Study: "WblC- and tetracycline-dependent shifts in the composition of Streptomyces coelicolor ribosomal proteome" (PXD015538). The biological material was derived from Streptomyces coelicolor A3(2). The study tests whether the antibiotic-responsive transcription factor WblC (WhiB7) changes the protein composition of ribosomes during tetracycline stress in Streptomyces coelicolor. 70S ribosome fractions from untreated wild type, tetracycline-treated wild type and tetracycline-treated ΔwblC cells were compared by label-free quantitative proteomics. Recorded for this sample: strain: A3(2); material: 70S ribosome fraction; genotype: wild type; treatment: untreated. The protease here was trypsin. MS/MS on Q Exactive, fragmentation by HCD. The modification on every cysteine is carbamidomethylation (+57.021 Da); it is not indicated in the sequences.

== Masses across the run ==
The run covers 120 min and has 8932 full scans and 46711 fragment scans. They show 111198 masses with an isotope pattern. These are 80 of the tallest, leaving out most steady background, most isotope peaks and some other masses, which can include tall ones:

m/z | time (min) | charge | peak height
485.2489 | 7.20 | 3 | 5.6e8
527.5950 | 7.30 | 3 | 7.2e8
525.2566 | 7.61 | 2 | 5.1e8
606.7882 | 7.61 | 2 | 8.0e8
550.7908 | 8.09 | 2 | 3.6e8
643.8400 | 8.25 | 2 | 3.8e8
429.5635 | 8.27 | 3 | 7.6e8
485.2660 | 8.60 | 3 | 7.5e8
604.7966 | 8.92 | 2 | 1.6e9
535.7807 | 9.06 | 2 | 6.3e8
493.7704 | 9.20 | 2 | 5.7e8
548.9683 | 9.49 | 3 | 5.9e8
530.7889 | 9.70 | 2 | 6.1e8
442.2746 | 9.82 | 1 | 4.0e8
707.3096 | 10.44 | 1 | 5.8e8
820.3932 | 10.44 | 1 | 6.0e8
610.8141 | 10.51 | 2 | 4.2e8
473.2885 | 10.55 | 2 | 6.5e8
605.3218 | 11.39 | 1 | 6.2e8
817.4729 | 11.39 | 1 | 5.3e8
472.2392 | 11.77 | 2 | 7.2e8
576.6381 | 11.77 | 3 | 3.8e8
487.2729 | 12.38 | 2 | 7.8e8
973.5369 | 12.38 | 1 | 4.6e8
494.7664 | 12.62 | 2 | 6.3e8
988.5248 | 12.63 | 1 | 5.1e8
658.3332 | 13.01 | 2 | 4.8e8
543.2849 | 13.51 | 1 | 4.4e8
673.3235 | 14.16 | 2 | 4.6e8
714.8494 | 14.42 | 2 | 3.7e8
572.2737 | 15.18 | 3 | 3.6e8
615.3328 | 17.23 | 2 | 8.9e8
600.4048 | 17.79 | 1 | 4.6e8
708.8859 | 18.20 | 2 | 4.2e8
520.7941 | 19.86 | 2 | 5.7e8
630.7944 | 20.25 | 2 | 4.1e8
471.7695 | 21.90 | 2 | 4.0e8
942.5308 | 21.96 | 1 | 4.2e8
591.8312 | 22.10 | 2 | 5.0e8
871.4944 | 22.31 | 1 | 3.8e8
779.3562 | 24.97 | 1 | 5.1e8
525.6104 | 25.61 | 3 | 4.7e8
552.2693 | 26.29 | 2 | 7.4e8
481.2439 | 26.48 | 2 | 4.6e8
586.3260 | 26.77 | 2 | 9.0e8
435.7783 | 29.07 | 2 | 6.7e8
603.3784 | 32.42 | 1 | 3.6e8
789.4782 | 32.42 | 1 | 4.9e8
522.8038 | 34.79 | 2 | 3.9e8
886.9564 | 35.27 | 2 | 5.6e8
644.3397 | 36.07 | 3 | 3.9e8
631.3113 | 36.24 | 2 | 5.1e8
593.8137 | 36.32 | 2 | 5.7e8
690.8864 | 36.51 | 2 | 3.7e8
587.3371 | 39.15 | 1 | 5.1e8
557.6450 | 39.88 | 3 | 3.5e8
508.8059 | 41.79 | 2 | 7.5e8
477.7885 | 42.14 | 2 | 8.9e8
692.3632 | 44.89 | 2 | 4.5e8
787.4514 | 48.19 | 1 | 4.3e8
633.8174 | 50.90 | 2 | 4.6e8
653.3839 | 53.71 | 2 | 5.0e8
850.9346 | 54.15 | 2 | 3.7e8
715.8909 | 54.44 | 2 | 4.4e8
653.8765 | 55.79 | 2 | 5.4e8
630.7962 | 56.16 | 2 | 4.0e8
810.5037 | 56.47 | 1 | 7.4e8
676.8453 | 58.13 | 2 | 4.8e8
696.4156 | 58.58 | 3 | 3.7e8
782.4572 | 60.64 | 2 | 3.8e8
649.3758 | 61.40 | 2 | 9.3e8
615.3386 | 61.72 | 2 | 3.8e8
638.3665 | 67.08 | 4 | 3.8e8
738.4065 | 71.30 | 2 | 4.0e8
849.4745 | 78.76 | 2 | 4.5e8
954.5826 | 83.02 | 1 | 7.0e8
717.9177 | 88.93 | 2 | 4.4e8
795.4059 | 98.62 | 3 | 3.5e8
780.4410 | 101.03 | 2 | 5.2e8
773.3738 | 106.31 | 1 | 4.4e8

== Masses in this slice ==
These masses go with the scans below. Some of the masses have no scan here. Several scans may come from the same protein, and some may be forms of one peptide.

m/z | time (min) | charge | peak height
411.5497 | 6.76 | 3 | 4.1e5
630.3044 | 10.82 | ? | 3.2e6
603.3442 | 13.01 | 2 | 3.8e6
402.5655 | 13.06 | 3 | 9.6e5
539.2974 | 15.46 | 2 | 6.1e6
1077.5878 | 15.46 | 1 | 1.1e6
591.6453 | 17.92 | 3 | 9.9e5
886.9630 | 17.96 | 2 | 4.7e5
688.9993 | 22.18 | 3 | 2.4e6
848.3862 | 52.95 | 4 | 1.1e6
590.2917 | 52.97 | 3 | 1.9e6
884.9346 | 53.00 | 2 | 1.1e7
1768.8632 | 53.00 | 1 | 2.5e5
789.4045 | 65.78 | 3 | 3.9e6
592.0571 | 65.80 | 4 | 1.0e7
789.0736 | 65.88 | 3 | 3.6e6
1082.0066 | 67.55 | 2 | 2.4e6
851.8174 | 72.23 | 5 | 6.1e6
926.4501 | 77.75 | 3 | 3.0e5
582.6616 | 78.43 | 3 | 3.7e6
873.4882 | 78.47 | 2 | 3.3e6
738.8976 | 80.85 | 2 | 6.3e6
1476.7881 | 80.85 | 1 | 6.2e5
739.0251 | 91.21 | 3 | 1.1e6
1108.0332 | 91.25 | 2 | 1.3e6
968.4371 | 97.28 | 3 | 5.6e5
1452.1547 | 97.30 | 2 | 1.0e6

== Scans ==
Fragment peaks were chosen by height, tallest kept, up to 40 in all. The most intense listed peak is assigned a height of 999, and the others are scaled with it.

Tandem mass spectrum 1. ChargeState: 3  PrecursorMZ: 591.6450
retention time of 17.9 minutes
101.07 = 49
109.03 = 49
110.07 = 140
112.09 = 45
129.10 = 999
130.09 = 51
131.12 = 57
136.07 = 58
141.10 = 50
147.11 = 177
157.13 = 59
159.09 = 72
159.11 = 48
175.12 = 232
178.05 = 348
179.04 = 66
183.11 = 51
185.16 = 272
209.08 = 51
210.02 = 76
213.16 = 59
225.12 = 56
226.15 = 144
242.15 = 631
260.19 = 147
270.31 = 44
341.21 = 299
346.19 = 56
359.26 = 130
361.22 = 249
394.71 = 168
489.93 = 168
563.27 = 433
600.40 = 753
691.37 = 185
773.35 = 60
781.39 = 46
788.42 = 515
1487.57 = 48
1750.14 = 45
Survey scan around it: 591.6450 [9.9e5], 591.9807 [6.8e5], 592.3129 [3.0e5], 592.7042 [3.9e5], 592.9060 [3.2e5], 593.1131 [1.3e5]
Best match: LVKNTQWDPKSDSVR
Posterior probability: 0.90
From: BldKB, putative ABC transport system lipoprotein (bldKB, Q93IU2)
What each peak is:
101.07 = 49 Q immonium
109.03 = 49 ?
110.07 = 140 ?
112.09 = 45 R-NH3 immonium
129.10 = 999 ?
130.09 = 51 ?
131.12 = 57 ?
136.07 = 58 ?
141.10 = 50 ?
147.11 = 177 ?
157.13 = 59 ?
159.09 = 72 W immonium
159.11 = 48 ?
175.12 = 232 y1
178.05 = 348 ?
179.04 = 66 ?
183.11 = 51 ?
185.16 = 272 a2
209.08 = 51 ?
210.02 = 76 ?
213.16 = 59 b2
225.12 = 56 ?
226.15 = 144 ?
242.15 = 631 ?
260.19 = 147 ?
270.31 = 44 ?
341.21 = 299 ?
346.19 = 56 y6²⁺
359.26 = 130 ?
361.22 = 249 y3
394.71 = 168 y7²⁺
489.93 = 168 ?
563.27 = 433 y5
600.40 = 753 ?
691.37 = 185 y6
773.35 = 60 ?
781.39 = 46 ?
788.42 = 515 y7
1487.57 = 48 ?
1750.14 = 45 ?

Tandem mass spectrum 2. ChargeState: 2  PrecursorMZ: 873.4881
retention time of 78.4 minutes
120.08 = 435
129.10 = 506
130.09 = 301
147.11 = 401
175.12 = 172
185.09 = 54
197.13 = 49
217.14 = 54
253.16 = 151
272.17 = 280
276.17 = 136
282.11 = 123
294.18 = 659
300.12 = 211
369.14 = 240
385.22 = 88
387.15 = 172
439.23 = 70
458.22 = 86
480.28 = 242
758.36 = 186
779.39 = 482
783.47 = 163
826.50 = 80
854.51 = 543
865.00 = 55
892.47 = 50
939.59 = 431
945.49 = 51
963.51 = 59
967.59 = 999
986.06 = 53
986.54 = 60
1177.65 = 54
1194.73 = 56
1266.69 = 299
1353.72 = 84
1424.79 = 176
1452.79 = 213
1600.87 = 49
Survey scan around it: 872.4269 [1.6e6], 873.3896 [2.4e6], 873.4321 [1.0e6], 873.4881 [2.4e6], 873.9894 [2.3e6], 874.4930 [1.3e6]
Best match: LRDAITLALPSDSVFK
Posterior probability: 0.99
From: BldKB, putative ABC transport system lipoprotein (bldKB, Q93IU2)
What each peak is:
120.08 = 435 F immonium
129.10 = 506 y1-H2O
130.09 = 301 y1-NH3
147.11 = 401 y1
175.12 = 172 ?
185.09 = 54 internal-PS
197.13 = 49 ?
217.14 = 54 ?
253.16 = 151 b2-NH3
272.17 = 280 ?
276.17 = 136 y2-H2O
282.11 = 123 internal-PSD-H2O
294.18 = 659 y2
300.12 = 211 internal-PSD
369.14 = 240 ?
385.22 = 88 b3
387.15 = 172 internal-PSDS
439.23 = 70 b4-NH3
458.22 = 86 ?
480.28 = 242 y4
758.36 = 186 ?
779.39 = 482 y7
783.47 = 163 b7
826.50 = 80 a8
854.51 = 543 b8
865.00 = 55 ?
892.47 = 50 y8
939.59 = 431 a9
945.49 = 51 y9-H2O
963.51 = 59 y9
967.59 = 999 b9
986.06 = 53 ?
986.54 = 60 ?
1177.65 = 54 y11
1194.73 = 56 ?
1266.69 = 299 b12
1353.72 = 84 b13
1424.79 = 176 a14
1452.79 = 213 b14
1600.87 = 49 ?

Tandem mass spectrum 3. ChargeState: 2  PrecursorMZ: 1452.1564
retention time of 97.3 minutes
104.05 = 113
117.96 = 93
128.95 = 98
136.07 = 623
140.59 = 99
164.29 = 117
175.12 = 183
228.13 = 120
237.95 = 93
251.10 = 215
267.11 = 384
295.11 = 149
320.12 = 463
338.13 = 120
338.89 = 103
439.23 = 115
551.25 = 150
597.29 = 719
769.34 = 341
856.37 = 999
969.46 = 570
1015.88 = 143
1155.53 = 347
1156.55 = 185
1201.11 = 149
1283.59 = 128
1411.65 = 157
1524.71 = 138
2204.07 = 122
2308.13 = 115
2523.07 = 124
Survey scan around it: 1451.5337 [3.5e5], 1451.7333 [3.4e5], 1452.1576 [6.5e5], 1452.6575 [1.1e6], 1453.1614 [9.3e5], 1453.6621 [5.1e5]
Best match: MYSSYITDGPTYLQQWLSGDGTTYR
Posterior probability: 0.90
From: BldKB, putative ABC transport system lipoprotein (bldKB, Q93IU2)
What each peak is:
104.05 = 113 M immonium
117.96 = 93 ?
128.95 = 98 ?
136.07 = 623 Y immonium
140.59 = 99 ?
164.29 = 117 ?
175.12 = 183 y1
228.13 = 120 ?
237.95 = 93 ?
251.10 = 215 internal-YS
267.11 = 384 a2
295.11 = 149 b2
320.12 = 463 internal-YSS-H2O
338.13 = 120 internal-YSS
338.89 = 103 ?
439.23 = 115 y3
551.25 = 150 ?
597.29 = 719 y5
769.34 = 341 y7
856.37 = 999 y8
969.46 = 570 y9
1015.88 = 143 ?
1155.53 = 347 y10
1156.55 = 185 ?
1201.11 = 149 ?
1283.59 = 128 y11
1411.65 = 157 y12
1524.71 = 138 y13
2204.07 = 122 ?
2308.13 = 115 ?
2523.07 = 124 ?

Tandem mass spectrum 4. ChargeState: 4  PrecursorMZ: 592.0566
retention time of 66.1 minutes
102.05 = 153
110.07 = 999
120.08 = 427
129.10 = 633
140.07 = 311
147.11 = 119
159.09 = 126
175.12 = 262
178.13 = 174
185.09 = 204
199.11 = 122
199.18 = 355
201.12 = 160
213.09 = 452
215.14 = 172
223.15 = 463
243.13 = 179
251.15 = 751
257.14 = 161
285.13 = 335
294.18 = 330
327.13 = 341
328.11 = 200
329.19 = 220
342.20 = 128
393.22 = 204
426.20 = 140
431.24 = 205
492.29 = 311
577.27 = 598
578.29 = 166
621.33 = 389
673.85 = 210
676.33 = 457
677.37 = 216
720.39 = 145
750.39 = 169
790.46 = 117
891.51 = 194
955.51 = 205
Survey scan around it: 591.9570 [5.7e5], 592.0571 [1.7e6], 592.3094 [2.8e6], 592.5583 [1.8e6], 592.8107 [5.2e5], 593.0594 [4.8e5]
Best match: HLPDNVLETPDDKTIVFHFK
Posterior probability: 0.99
From: BldKB, putative ABC transport system lipoprotein (bldKB, Q93IU2)
What each peak is:
102.05 = 153 E immonium
110.07 = 999 H immonium
120.08 = 427 F immonium
129.10 = 633 y1-H2O
140.07 = 311 ?
147.11 = 119 y1
159.09 = 126 ?
175.12 = 262 ?
178.13 = 174 ?
185.09 = 204 internal-PD-CO
199.11 = 122 internal-TP
199.18 = 355 ?
201.12 = 160 ?
213.09 = 452 internal-PD
215.14 = 172 internal-TI
223.15 = 463 a2
243.13 = 179 internal-LE
251.15 = 751 b2
257.14 = 161 internal-FH-CO
285.13 = 335 internal-FH
294.18 = 330 y2
327.13 = 341 internal-PDN
328.11 = 200 internal-PDD
329.19 = 220 ?
342.20 = 128 internal-VLE
393.22 = 204 ?
426.20 = 140 internal-PDNV
431.24 = 205 y3
492.29 = 311 ?
577.27 = 598 b5
578.29 = 166 ?
621.33 = 389 ?
673.85 = 210 y11²⁺
676.33 = 457 b6
677.37 = 216 y5
720.39 = 145 ?
750.39 = 169 ?
790.46 = 117 y6
891.51 = 194 y7
955.51 = 205 ?

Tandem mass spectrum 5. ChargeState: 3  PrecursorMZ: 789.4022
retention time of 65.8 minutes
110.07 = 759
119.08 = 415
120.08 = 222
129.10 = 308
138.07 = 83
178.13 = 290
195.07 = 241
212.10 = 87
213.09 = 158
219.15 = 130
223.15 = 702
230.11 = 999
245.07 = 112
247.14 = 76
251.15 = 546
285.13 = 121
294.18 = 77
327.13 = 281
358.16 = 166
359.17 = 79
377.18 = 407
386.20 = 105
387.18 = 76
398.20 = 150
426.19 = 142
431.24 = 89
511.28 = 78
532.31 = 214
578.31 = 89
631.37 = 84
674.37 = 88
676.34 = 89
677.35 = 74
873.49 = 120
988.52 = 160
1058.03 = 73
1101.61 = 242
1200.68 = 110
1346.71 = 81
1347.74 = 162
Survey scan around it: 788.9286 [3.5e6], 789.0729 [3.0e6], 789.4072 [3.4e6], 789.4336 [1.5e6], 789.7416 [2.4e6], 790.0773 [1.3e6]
Best match: HLPDNVLETPDDKTIVFHFK via the M+1 peak
Posterior probability: 0.85
From: BldKB, putative ABC transport system lipoprotein (bldKB, Q93IU2)
What each peak is:
110.07 = 759 H immonium
119.08 = 415 ?
120.08 = 222 F immonium
129.10 = 308 y1-H2O
138.07 = 83 ?
178.13 = 290 ?
195.07 = 241 ?
212.10 = 87 ?
213.09 = 158 ?
219.15 = 130 ?
223.15 = 702 a2
230.11 = 999 ?
245.07 = 112 ?
247.14 = 76 ?
251.15 = 546 b2
285.13 = 121 ?
294.18 = 77 y2
327.13 = 281 internal-PDN
358.16 = 166 ?
359.17 = 79 ?
377.18 = 407 ?
386.20 = 105 ?
387.18 = 76 ?
398.20 = 150 ?
426.19 = 142 internal-PDNV
431.24 = 89 y3
511.28 = 78 ?
532.31 = 214 ?
578.31 = 89 y4
631.37 = 84 ?
674.37 = 88 ?
676.34 = 89 b6
677.35 = 74 ?
873.49 = 120 y7-H2O
988.52 = 160 ?
1058.03 = 73 y18²⁺
1101.61 = 242 ?
1200.68 = 110 ?
1346.71 = 81 y11
1347.74 = 162 ?

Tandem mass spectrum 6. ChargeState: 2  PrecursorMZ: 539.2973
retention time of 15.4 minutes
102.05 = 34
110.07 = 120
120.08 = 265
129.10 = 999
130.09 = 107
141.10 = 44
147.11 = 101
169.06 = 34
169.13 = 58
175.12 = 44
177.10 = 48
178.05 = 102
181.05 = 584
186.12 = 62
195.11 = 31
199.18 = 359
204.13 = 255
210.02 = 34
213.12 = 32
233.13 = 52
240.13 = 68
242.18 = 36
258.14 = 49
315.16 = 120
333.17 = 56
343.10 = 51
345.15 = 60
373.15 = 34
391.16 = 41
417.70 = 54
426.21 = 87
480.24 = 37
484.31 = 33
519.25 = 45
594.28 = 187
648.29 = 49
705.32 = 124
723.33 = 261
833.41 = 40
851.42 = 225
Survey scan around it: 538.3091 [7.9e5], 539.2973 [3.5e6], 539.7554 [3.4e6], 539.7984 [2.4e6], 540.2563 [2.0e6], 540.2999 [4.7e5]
Best match: LIKEGGFEGK
Posterior probability: 0.99
From: BldKB, putative ABC transport system lipoprotein (bldKB, Q93IU2)
What each peak is:
102.05 = 34 E immonium
110.07 = 120 ?
120.08 = 265 F immonium
129.10 = 999 y1-H2O
130.09 = 107 y1-NH3
141.10 = 44 ?
147.11 = 101 y1
169.06 = 34 ?
169.13 = 58 ?
175.12 = 44 ?
177.10 = 48 ?
178.05 = 102 ?
181.05 = 584 ?
186.12 = 62 y2-H2O
195.11 = 31 ?
199.18 = 359 a2
204.13 = 255 y2
210.02 = 34 ?
213.12 = 32 ?
233.13 = 52 ?
240.13 = 68 internal-KE-H2O
242.18 = 36 internal-IK
258.14 = 49 internal-KE
315.16 = 120 y3-H2O
333.17 = 56 y3
343.10 = 51 ?
345.15 = 60 ?
373.15 = 34 ?
391.16 = 41 internal-EGGF
417.70 = 54 y8-NH3²⁺
426.21 = 87 y8²⁺
480.24 = 37 y4
484.31 = 33 b4
519.25 = 45 y5-H2O
594.28 = 187 y6
648.29 = 49 ?
705.32 = 124 y7-H2O
723.33 = 261 y7
833.41 = 40 y8-H2O
851.42 = 225 y8

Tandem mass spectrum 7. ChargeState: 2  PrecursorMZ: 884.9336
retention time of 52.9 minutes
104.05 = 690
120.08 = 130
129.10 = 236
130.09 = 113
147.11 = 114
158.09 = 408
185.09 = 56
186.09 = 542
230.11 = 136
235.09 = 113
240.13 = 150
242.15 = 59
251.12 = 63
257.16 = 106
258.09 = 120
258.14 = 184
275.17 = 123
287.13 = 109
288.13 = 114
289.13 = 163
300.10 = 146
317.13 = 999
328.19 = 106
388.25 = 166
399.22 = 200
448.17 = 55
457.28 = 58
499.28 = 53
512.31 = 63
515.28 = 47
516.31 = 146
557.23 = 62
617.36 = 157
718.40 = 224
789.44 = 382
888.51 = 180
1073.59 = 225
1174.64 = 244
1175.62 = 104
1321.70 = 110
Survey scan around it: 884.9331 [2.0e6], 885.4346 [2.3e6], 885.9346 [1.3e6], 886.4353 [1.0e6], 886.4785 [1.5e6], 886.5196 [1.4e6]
Best match: NAMMFTGQVATTQLQK
Posterior probability: 0.99
From: BldKB, putative ABC transport system lipoprotein (bldKB, Q93IU2)
What each peak is:
104.05 = 690 M immonium
120.08 = 130 F immonium
129.10 = 236 y1-H2O
130.09 = 113 y1-NH3
147.11 = 114 y1
158.09 = 408 a2
185.09 = 56 ?
186.09 = 542 b2
230.11 = 136 internal-TQ
235.09 = 113 ?
240.13 = 150 ?
242.15 = 59 internal-QL
251.12 = 63 ?
257.16 = 106 y2-H2O
258.09 = 120 ?
258.14 = 184 y2-NH3
275.17 = 123 y2
287.13 = 109 internal-TGQ
288.13 = 114 ?
289.13 = 163 a3
300.10 = 146 b3-NH3
317.13 = 999 b3
328.19 = 106 ?
388.25 = 166 y3
399.22 = 200 ?
448.17 = 55 b4
457.28 = 58 ?
499.28 = 53 y4-NH3
512.31 = 63 ?
515.28 = 47 ?
516.31 = 146 y4
557.23 = 62 ?
617.36 = 157 y5
718.40 = 224 y6
789.44 = 382 y7
888.51 = 180 y8
1073.59 = 225 y10
1174.64 = 244 y11
1175.62 = 104 ?
1321.70 = 110 y12

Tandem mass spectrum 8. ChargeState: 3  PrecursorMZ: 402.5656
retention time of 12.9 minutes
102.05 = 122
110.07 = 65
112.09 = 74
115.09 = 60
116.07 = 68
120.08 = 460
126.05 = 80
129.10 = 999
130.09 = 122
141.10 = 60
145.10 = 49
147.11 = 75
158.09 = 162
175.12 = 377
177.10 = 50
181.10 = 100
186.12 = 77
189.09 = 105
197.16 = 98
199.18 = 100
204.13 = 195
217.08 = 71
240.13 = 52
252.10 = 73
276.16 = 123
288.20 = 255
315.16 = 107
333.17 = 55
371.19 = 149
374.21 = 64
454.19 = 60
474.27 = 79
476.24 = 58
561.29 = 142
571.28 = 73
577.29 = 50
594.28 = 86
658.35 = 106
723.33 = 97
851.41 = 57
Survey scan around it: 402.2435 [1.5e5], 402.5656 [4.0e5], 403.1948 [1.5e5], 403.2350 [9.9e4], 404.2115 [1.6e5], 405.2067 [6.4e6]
Against scan 6, this peptide measures about 128.09 Da heavier. Shared peaks include scan 6's y1, y2, y3, y6 and y7.
Best match: KLIKEGGFEGK
Posterior probability: 0.99
From: BldKB, putative ABC transport system lipoprotein (bldKB, Q93IU2)
What each peak is:
102.05 = 122 E immonium
110.07 = 65 ?
112.09 = 74 ?
115.09 = 60 ?
116.07 = 68 ?
120.08 = 460 F immonium
126.05 = 80 ?
129.10 = 999 y1-H2O
130.09 = 122 y1-NH3
141.10 = 60 ?
145.10 = 49 ?
147.11 = 75 y1
158.09 = 162 ?
175.12 = 377 ?
177.10 = 50 ?
181.10 = 100 ?
186.12 = 77 y2-H2O
189.09 = 105 ?
197.16 = 98 ?
199.18 = 100 ?
204.13 = 195 y2
217.08 = 71 ?
240.13 = 52 ?
252.10 = 73 ?
276.16 = 123 ?
288.20 = 255 ?
315.16 = 107 y3-H2O
333.17 = 55 y3
371.19 = 149 ?
374.21 = 64 ?
454.19 = 60 ?
474.27 = 79 ?
476.24 = 58 ?
561.29 = 142 ?
571.28 = 73 ?
577.29 = 50 ?
594.28 = 86 y6
658.35 = 106 ?
723.33 = 97 y7
851.41 = 57 ?

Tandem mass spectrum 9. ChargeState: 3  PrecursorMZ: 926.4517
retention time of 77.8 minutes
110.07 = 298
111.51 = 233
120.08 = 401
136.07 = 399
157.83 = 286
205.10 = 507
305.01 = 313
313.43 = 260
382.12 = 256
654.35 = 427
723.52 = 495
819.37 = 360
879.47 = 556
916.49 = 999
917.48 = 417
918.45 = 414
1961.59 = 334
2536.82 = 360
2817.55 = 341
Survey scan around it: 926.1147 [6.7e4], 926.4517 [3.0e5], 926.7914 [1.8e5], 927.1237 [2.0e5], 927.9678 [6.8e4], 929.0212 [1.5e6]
Best match: TARPDLPQMLTMPGYSVVPEETDTK via the M+1 peak
Posterior probability: 0.60
From: BldKB, putative ABC transport system lipoprotein (bldKB, Q93IU2), if the peptide is right
What each peak is:
110.07 = 298 ?
111.51 = 233 ?
120.08 = 401 ?
136.07 = 399 Y immonium
157.83 = 286 ?
205.10 = 507 ?
305.01 = 313 ?
313.43 = 260 ?
382.12 = 256 ?
654.35 = 427 b6
723.52 = 495 ?
819.37 = 360 y7
879.47 = 556 b8
916.49 = 999 ?
917.48 = 417 ?
918.45 = 414 y8
1961.59 = 334 ?
2536.82 = 360 ?
2817.55 = 341 ?

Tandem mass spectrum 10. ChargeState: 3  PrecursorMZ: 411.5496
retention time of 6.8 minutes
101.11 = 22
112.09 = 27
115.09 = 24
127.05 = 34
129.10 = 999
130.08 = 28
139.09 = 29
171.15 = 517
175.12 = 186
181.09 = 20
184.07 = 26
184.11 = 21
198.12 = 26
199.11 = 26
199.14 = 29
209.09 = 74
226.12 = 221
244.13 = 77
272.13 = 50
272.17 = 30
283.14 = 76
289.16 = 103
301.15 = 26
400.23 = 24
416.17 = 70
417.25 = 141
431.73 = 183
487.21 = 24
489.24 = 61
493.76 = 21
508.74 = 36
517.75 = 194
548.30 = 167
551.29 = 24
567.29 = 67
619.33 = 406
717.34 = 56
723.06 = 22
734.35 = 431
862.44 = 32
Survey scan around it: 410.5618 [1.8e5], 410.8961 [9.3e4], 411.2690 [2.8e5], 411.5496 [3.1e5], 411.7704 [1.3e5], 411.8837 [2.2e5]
Best match: VVGDKDAMKNR
Posterior probability: 0.99
From: BldKB, putative ABC transport system lipoprotein (bldKB, Q93IU2)
What each peak is:
101.11 = 22 K immonium
112.09 = 27 R-NH3 immonium
115.09 = 24 ?
127.05 = 34 ?
129.10 = 999 ?
130.08 = 28 ?
139.09 = 29 ?
171.15 = 517 a2
175.12 = 186 y1
181.09 = 20 ?
184.07 = 26 ?
184.11 = 21 ?
198.12 = 26 ?
199.11 = 26 ?
199.14 = 29 b2
209.09 = 74 ?
226.12 = 221 ?
244.13 = 77 internal-DK
272.13 = 50 y2-NH3
272.17 = 30 ?
283.14 = 76 ?
289.16 = 103 y2
301.15 = 26 internal-GDK
400.23 = 24 y3-NH3
416.17 = 70 internal-GDKD
417.25 = 141 y3
431.73 = 183 y7²⁺
487.21 = 24 ?
489.24 = 61 y8²⁺
493.76 = 21 ?
508.74 = 36 y9-H2O²⁺
517.75 = 194 y9²⁺
548.30 = 167 y4
551.29 = 24 ?
567.29 = 67 y10²⁺
619.33 = 406 y5
717.34 = 56 ?
723.06 = 22 ?
734.35 = 431 y6
862.44 = 32 y7

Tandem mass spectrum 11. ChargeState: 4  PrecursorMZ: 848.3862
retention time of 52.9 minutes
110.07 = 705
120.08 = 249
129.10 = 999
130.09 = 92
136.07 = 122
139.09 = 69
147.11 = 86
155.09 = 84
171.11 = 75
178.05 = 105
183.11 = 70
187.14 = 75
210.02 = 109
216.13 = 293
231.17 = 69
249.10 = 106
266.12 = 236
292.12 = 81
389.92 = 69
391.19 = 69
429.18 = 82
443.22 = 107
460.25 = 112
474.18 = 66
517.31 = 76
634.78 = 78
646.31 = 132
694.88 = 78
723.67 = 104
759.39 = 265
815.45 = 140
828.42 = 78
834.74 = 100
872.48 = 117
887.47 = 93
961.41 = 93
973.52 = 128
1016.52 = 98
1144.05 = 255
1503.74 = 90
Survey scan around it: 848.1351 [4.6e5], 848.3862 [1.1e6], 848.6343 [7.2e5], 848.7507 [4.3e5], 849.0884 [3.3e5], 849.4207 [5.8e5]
Best match: HQYVDGFNIEMNHDDEDQTKTLLADQGGAK via the M+1 peak
Posterior probability: 0.85
From: BldKB, putative ABC transport system lipoprotein (bldKB, Q93IU2)
What each peak is:
110.07 = 705 H immonium
120.08 = 249 F immonium
129.10 = 999 y1-H2O
130.09 = 92 y1-NH3
136.07 = 122 Y immonium
139.09 = 69 ?
147.11 = 86 y1
155.09 = 84 ?
171.11 = 75 ?
178.05 = 105 ?
183.11 = 70 ?
187.14 = 75 ?
210.02 = 109 ?
216.13 = 293 ?
231.17 = 69 ?
249.10 = 106 b2-NH3
266.12 = 236 b2
292.12 = 81 ?
389.92 = 69 ?
391.19 = 69 internal-QYV
429.18 = 82 b3
443.22 = 107 y5-NH3
460.25 = 112 y5
474.18 = 66 internal-EDQT
517.31 = 76 ?
634.78 = 78 ?
646.31 = 132 y7
694.88 = 78 ?
723.67 = 104 ?
759.39 = 265 y8
815.45 = 140 ?
828.42 = 78 ?
834.74 = 100 ?
872.48 = 117 y9
887.47 = 93 ?
961.41 = 93 b8
973.52 = 128 y10
1016.52 = 98 ?
1144.05 = 255 ?
1503.74 = 90 ?

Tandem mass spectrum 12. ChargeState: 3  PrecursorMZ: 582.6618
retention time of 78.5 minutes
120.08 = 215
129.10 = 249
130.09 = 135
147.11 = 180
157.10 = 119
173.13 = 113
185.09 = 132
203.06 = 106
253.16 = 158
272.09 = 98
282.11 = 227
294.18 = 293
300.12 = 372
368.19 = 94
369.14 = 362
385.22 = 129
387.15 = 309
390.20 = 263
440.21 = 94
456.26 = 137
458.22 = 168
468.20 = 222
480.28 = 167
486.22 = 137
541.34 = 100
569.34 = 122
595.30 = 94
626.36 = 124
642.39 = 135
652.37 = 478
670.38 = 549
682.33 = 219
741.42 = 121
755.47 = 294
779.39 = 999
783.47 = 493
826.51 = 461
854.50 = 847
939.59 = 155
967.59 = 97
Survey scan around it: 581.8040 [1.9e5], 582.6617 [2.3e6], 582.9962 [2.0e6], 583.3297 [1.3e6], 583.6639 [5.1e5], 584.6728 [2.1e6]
The same neutral mass as scan 2, in a different charge state and at about the same time. The peaks in common include that scan's b3, b7, b8, b9, y1, y2, y4 and y7.
Best match: LRDAITLALPSDSVFK
Posterior probability: 0.99
From: BldKB, putative ABC transport system lipoprotein (bldKB, Q93IU2)
What each peak is:
120.08 = 215 F immonium
129.10 = 249 y1-H2O
130.09 = 135 y1-NH3
147.11 = 180 y1
157.10 = 119 internal-PS-CO
173.13 = 113 ?
185.09 = 132 internal-PS
203.06 = 106 internal-SD
253.16 = 158 b2-NH3
272.09 = 98 ?
282.11 = 227 internal-PSD-H2O
294.18 = 293 y2
300.12 = 372 internal-PSD
368.19 = 94 b3-NH3
369.14 = 362 ?
385.22 = 129 b3
387.15 = 309 internal-PSDS
390.20 = 263 y7²⁺
440.21 = 94 ?
456.26 = 137 b4
458.22 = 168 ?
468.20 = 222 ?
480.28 = 167 y4
486.22 = 137 internal-PSDSV
541.34 = 100 a5
569.34 = 122 b5
595.30 = 94 y5
626.36 = 124 ?
642.39 = 135 a6
652.37 = 478 b6-H2O
670.38 = 549 b6
682.33 = 219 y6
741.42 = 121 ?
755.47 = 294 a7
779.39 = 999 y7
783.47 = 493 b7
826.51 = 461 a8
854.50 = 847 b8
939.59 = 155 a9
967.59 = 97 b9

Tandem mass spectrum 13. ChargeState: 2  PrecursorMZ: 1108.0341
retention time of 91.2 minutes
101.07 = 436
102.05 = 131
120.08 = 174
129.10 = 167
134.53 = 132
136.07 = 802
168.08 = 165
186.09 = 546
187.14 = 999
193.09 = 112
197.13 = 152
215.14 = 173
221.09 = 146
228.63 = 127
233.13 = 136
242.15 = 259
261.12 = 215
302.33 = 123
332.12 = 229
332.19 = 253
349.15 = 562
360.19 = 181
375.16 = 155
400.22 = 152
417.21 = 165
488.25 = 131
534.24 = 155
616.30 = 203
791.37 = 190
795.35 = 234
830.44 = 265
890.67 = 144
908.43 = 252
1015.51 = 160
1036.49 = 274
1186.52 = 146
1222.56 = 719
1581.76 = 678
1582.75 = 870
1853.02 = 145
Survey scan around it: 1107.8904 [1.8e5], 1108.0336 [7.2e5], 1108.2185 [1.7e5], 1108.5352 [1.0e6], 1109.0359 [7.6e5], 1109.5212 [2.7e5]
Best match: TIQGYAPYVWQLNFNMNR
Posterior probability: 0.90
From: BldKB, putative ABC transport system lipoprotein (bldKB, Q93IU2)
What each peak is:
101.07 = 436 Q immonium
102.05 = 131 ?
120.08 = 174 F immonium
129.10 = 167 ?
134.53 = 132 ?
136.07 = 802 Y immonium
168.08 = 165 ?
186.09 = 546 internal-QG
187.14 = 999 a2
193.09 = 112 internal-GY-CO
197.13 = 152 b2-H2O
215.14 = 173 b2
221.09 = 146 internal-GY
228.63 = 127 ?
233.13 = 136 internal-PY-CO
242.15 = 259 internal-IQ
261.12 = 215 internal-PY
302.33 = 123 ?
332.12 = 229 ?
332.19 = 253 ?
349.15 = 562 internal-QGY
360.19 = 181 internal-PYV
375.16 = 155 ?
400.22 = 152 b4
417.21 = 165 ?
488.25 = 131 ?
534.24 = 155 y4
616.30 = 203 b6-H2O
791.37 = 190 y12²⁺
795.35 = 234 y6
830.44 = 265 ?
890.67 = 144 ?
908.43 = 252 y7
1015.51 = 160 ?
1036.49 = 274 y8
1186.52 = 146 ?
1222.56 = 719 y9
1581.76 = 678 y12
1582.75 = 870 y12 isotope
1853.02 = 145 ?

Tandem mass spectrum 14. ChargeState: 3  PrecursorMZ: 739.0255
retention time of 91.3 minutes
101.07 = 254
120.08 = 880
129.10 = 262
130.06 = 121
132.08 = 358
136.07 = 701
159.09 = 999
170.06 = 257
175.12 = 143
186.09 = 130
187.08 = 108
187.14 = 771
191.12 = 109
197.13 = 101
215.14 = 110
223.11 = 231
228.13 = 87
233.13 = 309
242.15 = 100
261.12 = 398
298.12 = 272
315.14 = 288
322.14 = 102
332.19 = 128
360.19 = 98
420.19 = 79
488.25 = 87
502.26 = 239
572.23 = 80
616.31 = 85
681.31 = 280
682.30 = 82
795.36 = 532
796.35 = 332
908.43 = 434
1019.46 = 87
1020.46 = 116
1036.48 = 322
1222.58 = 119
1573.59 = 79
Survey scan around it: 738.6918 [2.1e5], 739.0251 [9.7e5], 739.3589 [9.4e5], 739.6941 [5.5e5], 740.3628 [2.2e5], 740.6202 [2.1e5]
Same neutral mass as scan 13, at another charge and at about the same time. Recurring here: that scan's b2, y6, y7, y8 and y9.
Best match: TIQGYAPYVWQLNFNMNR
Posterior probability: 0.90
From: BldKB, putative ABC transport system lipoprotein (bldKB, Q93IU2)
What each peak is:
101.07 = 254 Q immonium
120.08 = 880 F immonium
129.10 = 262 ?
130.06 = 121 ?
132.08 = 358 ?
136.07 = 701 Y immonium
159.09 = 999 W immonium
170.06 = 257 ?
175.12 = 143 y1
186.09 = 130 internal-QG
187.08 = 108 ?
187.14 = 771 a2
191.12 = 109 ?
197.13 = 101 b2-H2O
215.14 = 110 b2
223.11 = 231 ?
228.13 = 87 internal-LN
233.13 = 309 internal-PY-CO
242.15 = 100 internal-IQ
261.12 = 398 internal-PY
298.12 = 272 ?
315.14 = 288 internal-WQ
322.14 = 102 ?
332.19 = 128 ?
360.19 = 98 internal-PYV
420.19 = 79 y3
488.25 = 87 ?
502.26 = 239 ?
572.23 = 80 ?
616.31 = 85 b6-H2O
681.31 = 280 y5
682.30 = 82 ?
795.36 = 532 y6
796.35 = 332 ?
908.43 = 434 y7
1019.46 = 87 y8-NH3
1020.46 = 116 ?
1036.48 = 322 y8
1222.58 = 119 y9
1573.59 = 79 ?

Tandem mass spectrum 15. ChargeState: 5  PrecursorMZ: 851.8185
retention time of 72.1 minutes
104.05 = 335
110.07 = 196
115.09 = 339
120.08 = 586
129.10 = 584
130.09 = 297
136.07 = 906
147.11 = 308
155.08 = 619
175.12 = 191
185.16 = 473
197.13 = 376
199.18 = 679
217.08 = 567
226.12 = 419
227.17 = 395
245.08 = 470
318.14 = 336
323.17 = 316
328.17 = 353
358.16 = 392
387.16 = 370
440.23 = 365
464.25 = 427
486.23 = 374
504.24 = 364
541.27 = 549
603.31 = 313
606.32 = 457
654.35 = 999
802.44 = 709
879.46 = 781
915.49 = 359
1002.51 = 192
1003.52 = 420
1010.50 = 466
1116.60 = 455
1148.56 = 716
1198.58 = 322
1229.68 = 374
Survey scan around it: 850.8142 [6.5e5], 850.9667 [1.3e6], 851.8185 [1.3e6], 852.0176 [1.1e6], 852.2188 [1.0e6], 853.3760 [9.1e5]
Best match: TARPDLPQMLTMPGYSVVPEETDTKEKYDSAPVAAGPYK via the M+2 peak
Posterior probability: 0.60
From: BldKB, putative ABC transport system lipoprotein (bldKB, Q93IU2), if the peptide is right
What each peak is:
104.05 = 335 M immonium
110.07 = 196 ?
115.09 = 339 ?
120.08 = 586 ?
129.10 = 584 y1-H2O
130.09 = 297 y1-NH3
136.07 = 906 Y immonium
147.11 = 308 y1
155.08 = 619 b2-H2O
175.12 = 191 ?
185.16 = 473 ?
197.13 = 376 internal-VP
199.18 = 679 ?
217.08 = 567 internal-TD
226.12 = 419 internal-PQ
227.17 = 395 ?
245.08 = 470 ?
318.14 = 336 internal-PGY
323.17 = 316 ?
328.17 = 353 ?
358.16 = 392 ?
387.16 = 370 internal-TMPG
440.23 = 365 b8²⁺
464.25 = 427 y4
486.23 = 374 ?
504.24 = 364 internal-PGYSV
541.27 = 549 b5
603.31 = 313 internal-PGYSVV
606.32 = 457 y6
654.35 = 999 b6
802.44 = 709 y8
879.46 = 781 b8
915.49 = 359 ?
1002.51 = 192 ?
1003.52 = 420 ?
1010.50 = 466 b9
1116.60 = 455 ?
1148.56 = 716 y21²⁺
1198.58 = 322 b22-H2O²⁺
1229.68 = 374 ?

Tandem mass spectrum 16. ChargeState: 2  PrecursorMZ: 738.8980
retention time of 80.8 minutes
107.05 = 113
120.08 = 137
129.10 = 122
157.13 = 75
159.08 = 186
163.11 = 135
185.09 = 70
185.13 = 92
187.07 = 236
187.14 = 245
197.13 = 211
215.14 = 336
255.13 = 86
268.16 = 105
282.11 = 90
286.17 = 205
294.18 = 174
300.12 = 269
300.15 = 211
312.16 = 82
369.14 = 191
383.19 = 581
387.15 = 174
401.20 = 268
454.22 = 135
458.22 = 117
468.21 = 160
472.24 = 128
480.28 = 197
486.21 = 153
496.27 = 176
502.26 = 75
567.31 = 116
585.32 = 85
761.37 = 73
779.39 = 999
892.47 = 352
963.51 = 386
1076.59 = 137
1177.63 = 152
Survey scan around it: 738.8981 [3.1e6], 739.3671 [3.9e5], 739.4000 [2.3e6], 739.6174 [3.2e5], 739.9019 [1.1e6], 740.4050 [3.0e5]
Compared with scan 2, this peptide measures about 269.18 Da lighter. The peaks in common include that scan's y2, y4, y7, y8, y9 and y11. Moved by the same mass: scan 2's b8 to 585.32 (b6 here).
Best match: DAITLALPSDSVFK
Posterior probability: 0.99
From: BldKB, putative ABC transport system lipoprotein (bldKB, Q93IU2)
What each peak is:
107.05 = 113 ?
120.08 = 137 F immonium
129.10 = 122 y1-H2O
157.13 = 75 internal-AI-CO
159.08 = 186 a2
163.11 = 135 ?
185.09 = 70 internal-PS
185.13 = 92 internal-AI
187.07 = 236 b2
187.14 = 245 internal-IT-CO
197.13 = 211 internal-IT-H2O
215.14 = 336 internal-IT
255.13 = 86 ?
268.16 = 105 internal-AIT-H2O
282.11 = 90 internal-PSD-H2O
286.17 = 205 internal-AIT
294.18 = 174 y2
300.12 = 269 internal-PSD
300.15 = 211 b3
312.16 = 82 ?
369.14 = 191 ?
383.19 = 581 b4-H2O
387.15 = 174 internal-PSDS
401.20 = 268 b4
454.22 = 135 ?
458.22 = 117 ?
468.21 = 160 ?
472.24 = 128 ?
480.28 = 197 y4
486.21 = 153 internal-PSDSV
496.27 = 176 b5-H2O
502.26 = 75 ?
567.31 = 116 b6-H2O
585.32 = 85 b6
761.37 = 73 y7-H2O
779.39 = 999 y7
892.47 = 352 y8
963.51 = 386 y9
1076.59 = 137 y10
1177.63 = 152 y11

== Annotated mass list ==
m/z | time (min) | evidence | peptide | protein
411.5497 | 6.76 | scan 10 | VVGDKDAMKNR | bldKB
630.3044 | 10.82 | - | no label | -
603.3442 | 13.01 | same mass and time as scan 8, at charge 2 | KLIKEGGFEGK | bldKB
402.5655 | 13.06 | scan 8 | KLIKEGGFEGK | bldKB
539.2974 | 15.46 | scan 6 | LIKEGGFEGK | bldKB
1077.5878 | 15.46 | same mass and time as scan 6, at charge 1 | LIKEGGFEGK | bldKB
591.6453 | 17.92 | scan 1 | LVKNTQWDPKSDSVR | bldKB
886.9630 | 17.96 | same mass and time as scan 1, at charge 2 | LVKNTQWDPKSDSVR | bldKB
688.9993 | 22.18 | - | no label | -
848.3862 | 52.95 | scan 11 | HQYVDGFNIEMNHDDEDQTKTLLADQGGAK via the M+1 peak | bldKB
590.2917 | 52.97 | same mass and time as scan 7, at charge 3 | NAMMFTGQVATTQLQK | bldKB
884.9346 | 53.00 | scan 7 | NAMMFTGQVATTQLQK | bldKB
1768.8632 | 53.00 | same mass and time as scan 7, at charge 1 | NAMMFTGQVATTQLQK | bldKB
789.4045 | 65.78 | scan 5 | HLPDNVLETPDDKTIVFHFK via the M+1 peak | bldKB
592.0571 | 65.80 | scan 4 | HLPDNVLETPDDKTIVFHFK | bldKB
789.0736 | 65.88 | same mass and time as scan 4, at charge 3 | HLPDNVLETPDDKTIVFHFK | bldKB
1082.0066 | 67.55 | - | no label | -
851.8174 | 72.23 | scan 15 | TARPDLPQMLTMPGYSVVPEETDTKEKYDSAPVAAGPYK via the M+2 peak (uncertain) | bldKB, if the peptide is right
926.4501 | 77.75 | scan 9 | TARPDLPQMLTMPGYSVVPEETDTK via the M+1 peak (uncertain) | bldKB, if the peptide is right
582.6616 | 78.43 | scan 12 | LRDAITLALPSDSVFK | bldKB
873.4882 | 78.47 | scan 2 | LRDAITLALPSDSVFK | bldKB
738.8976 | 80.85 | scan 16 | DAITLALPSDSVFK | bldKB
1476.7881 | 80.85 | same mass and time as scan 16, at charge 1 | DAITLALPSDSVFK | bldKB
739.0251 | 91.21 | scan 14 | TIQGYAPYVWQLNFNMNR | bldKB
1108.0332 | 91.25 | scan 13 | TIQGYAPYVWQLNFNMNR | bldKB
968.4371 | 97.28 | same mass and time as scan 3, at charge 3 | MYSSYITDGPTYLQQWLSGDGTTYR | bldKB
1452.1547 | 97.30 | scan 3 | MYSSYITDGPTYLQQWLSGDGTTYR | bldKB

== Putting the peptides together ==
- Scans 1, 2, 3, 4, 5, 6, 7, 8, 10, 11, 12, 13, 14 and 16: 11 peptides of BldKB, putative ABC transport system lipoprotein (bldKB, Q93IU2). These scans cover residues 167-191, 202-221, 272-361, 367-382 and 426-436 of its 600 residues. Scans 9 and 15 may belong here too.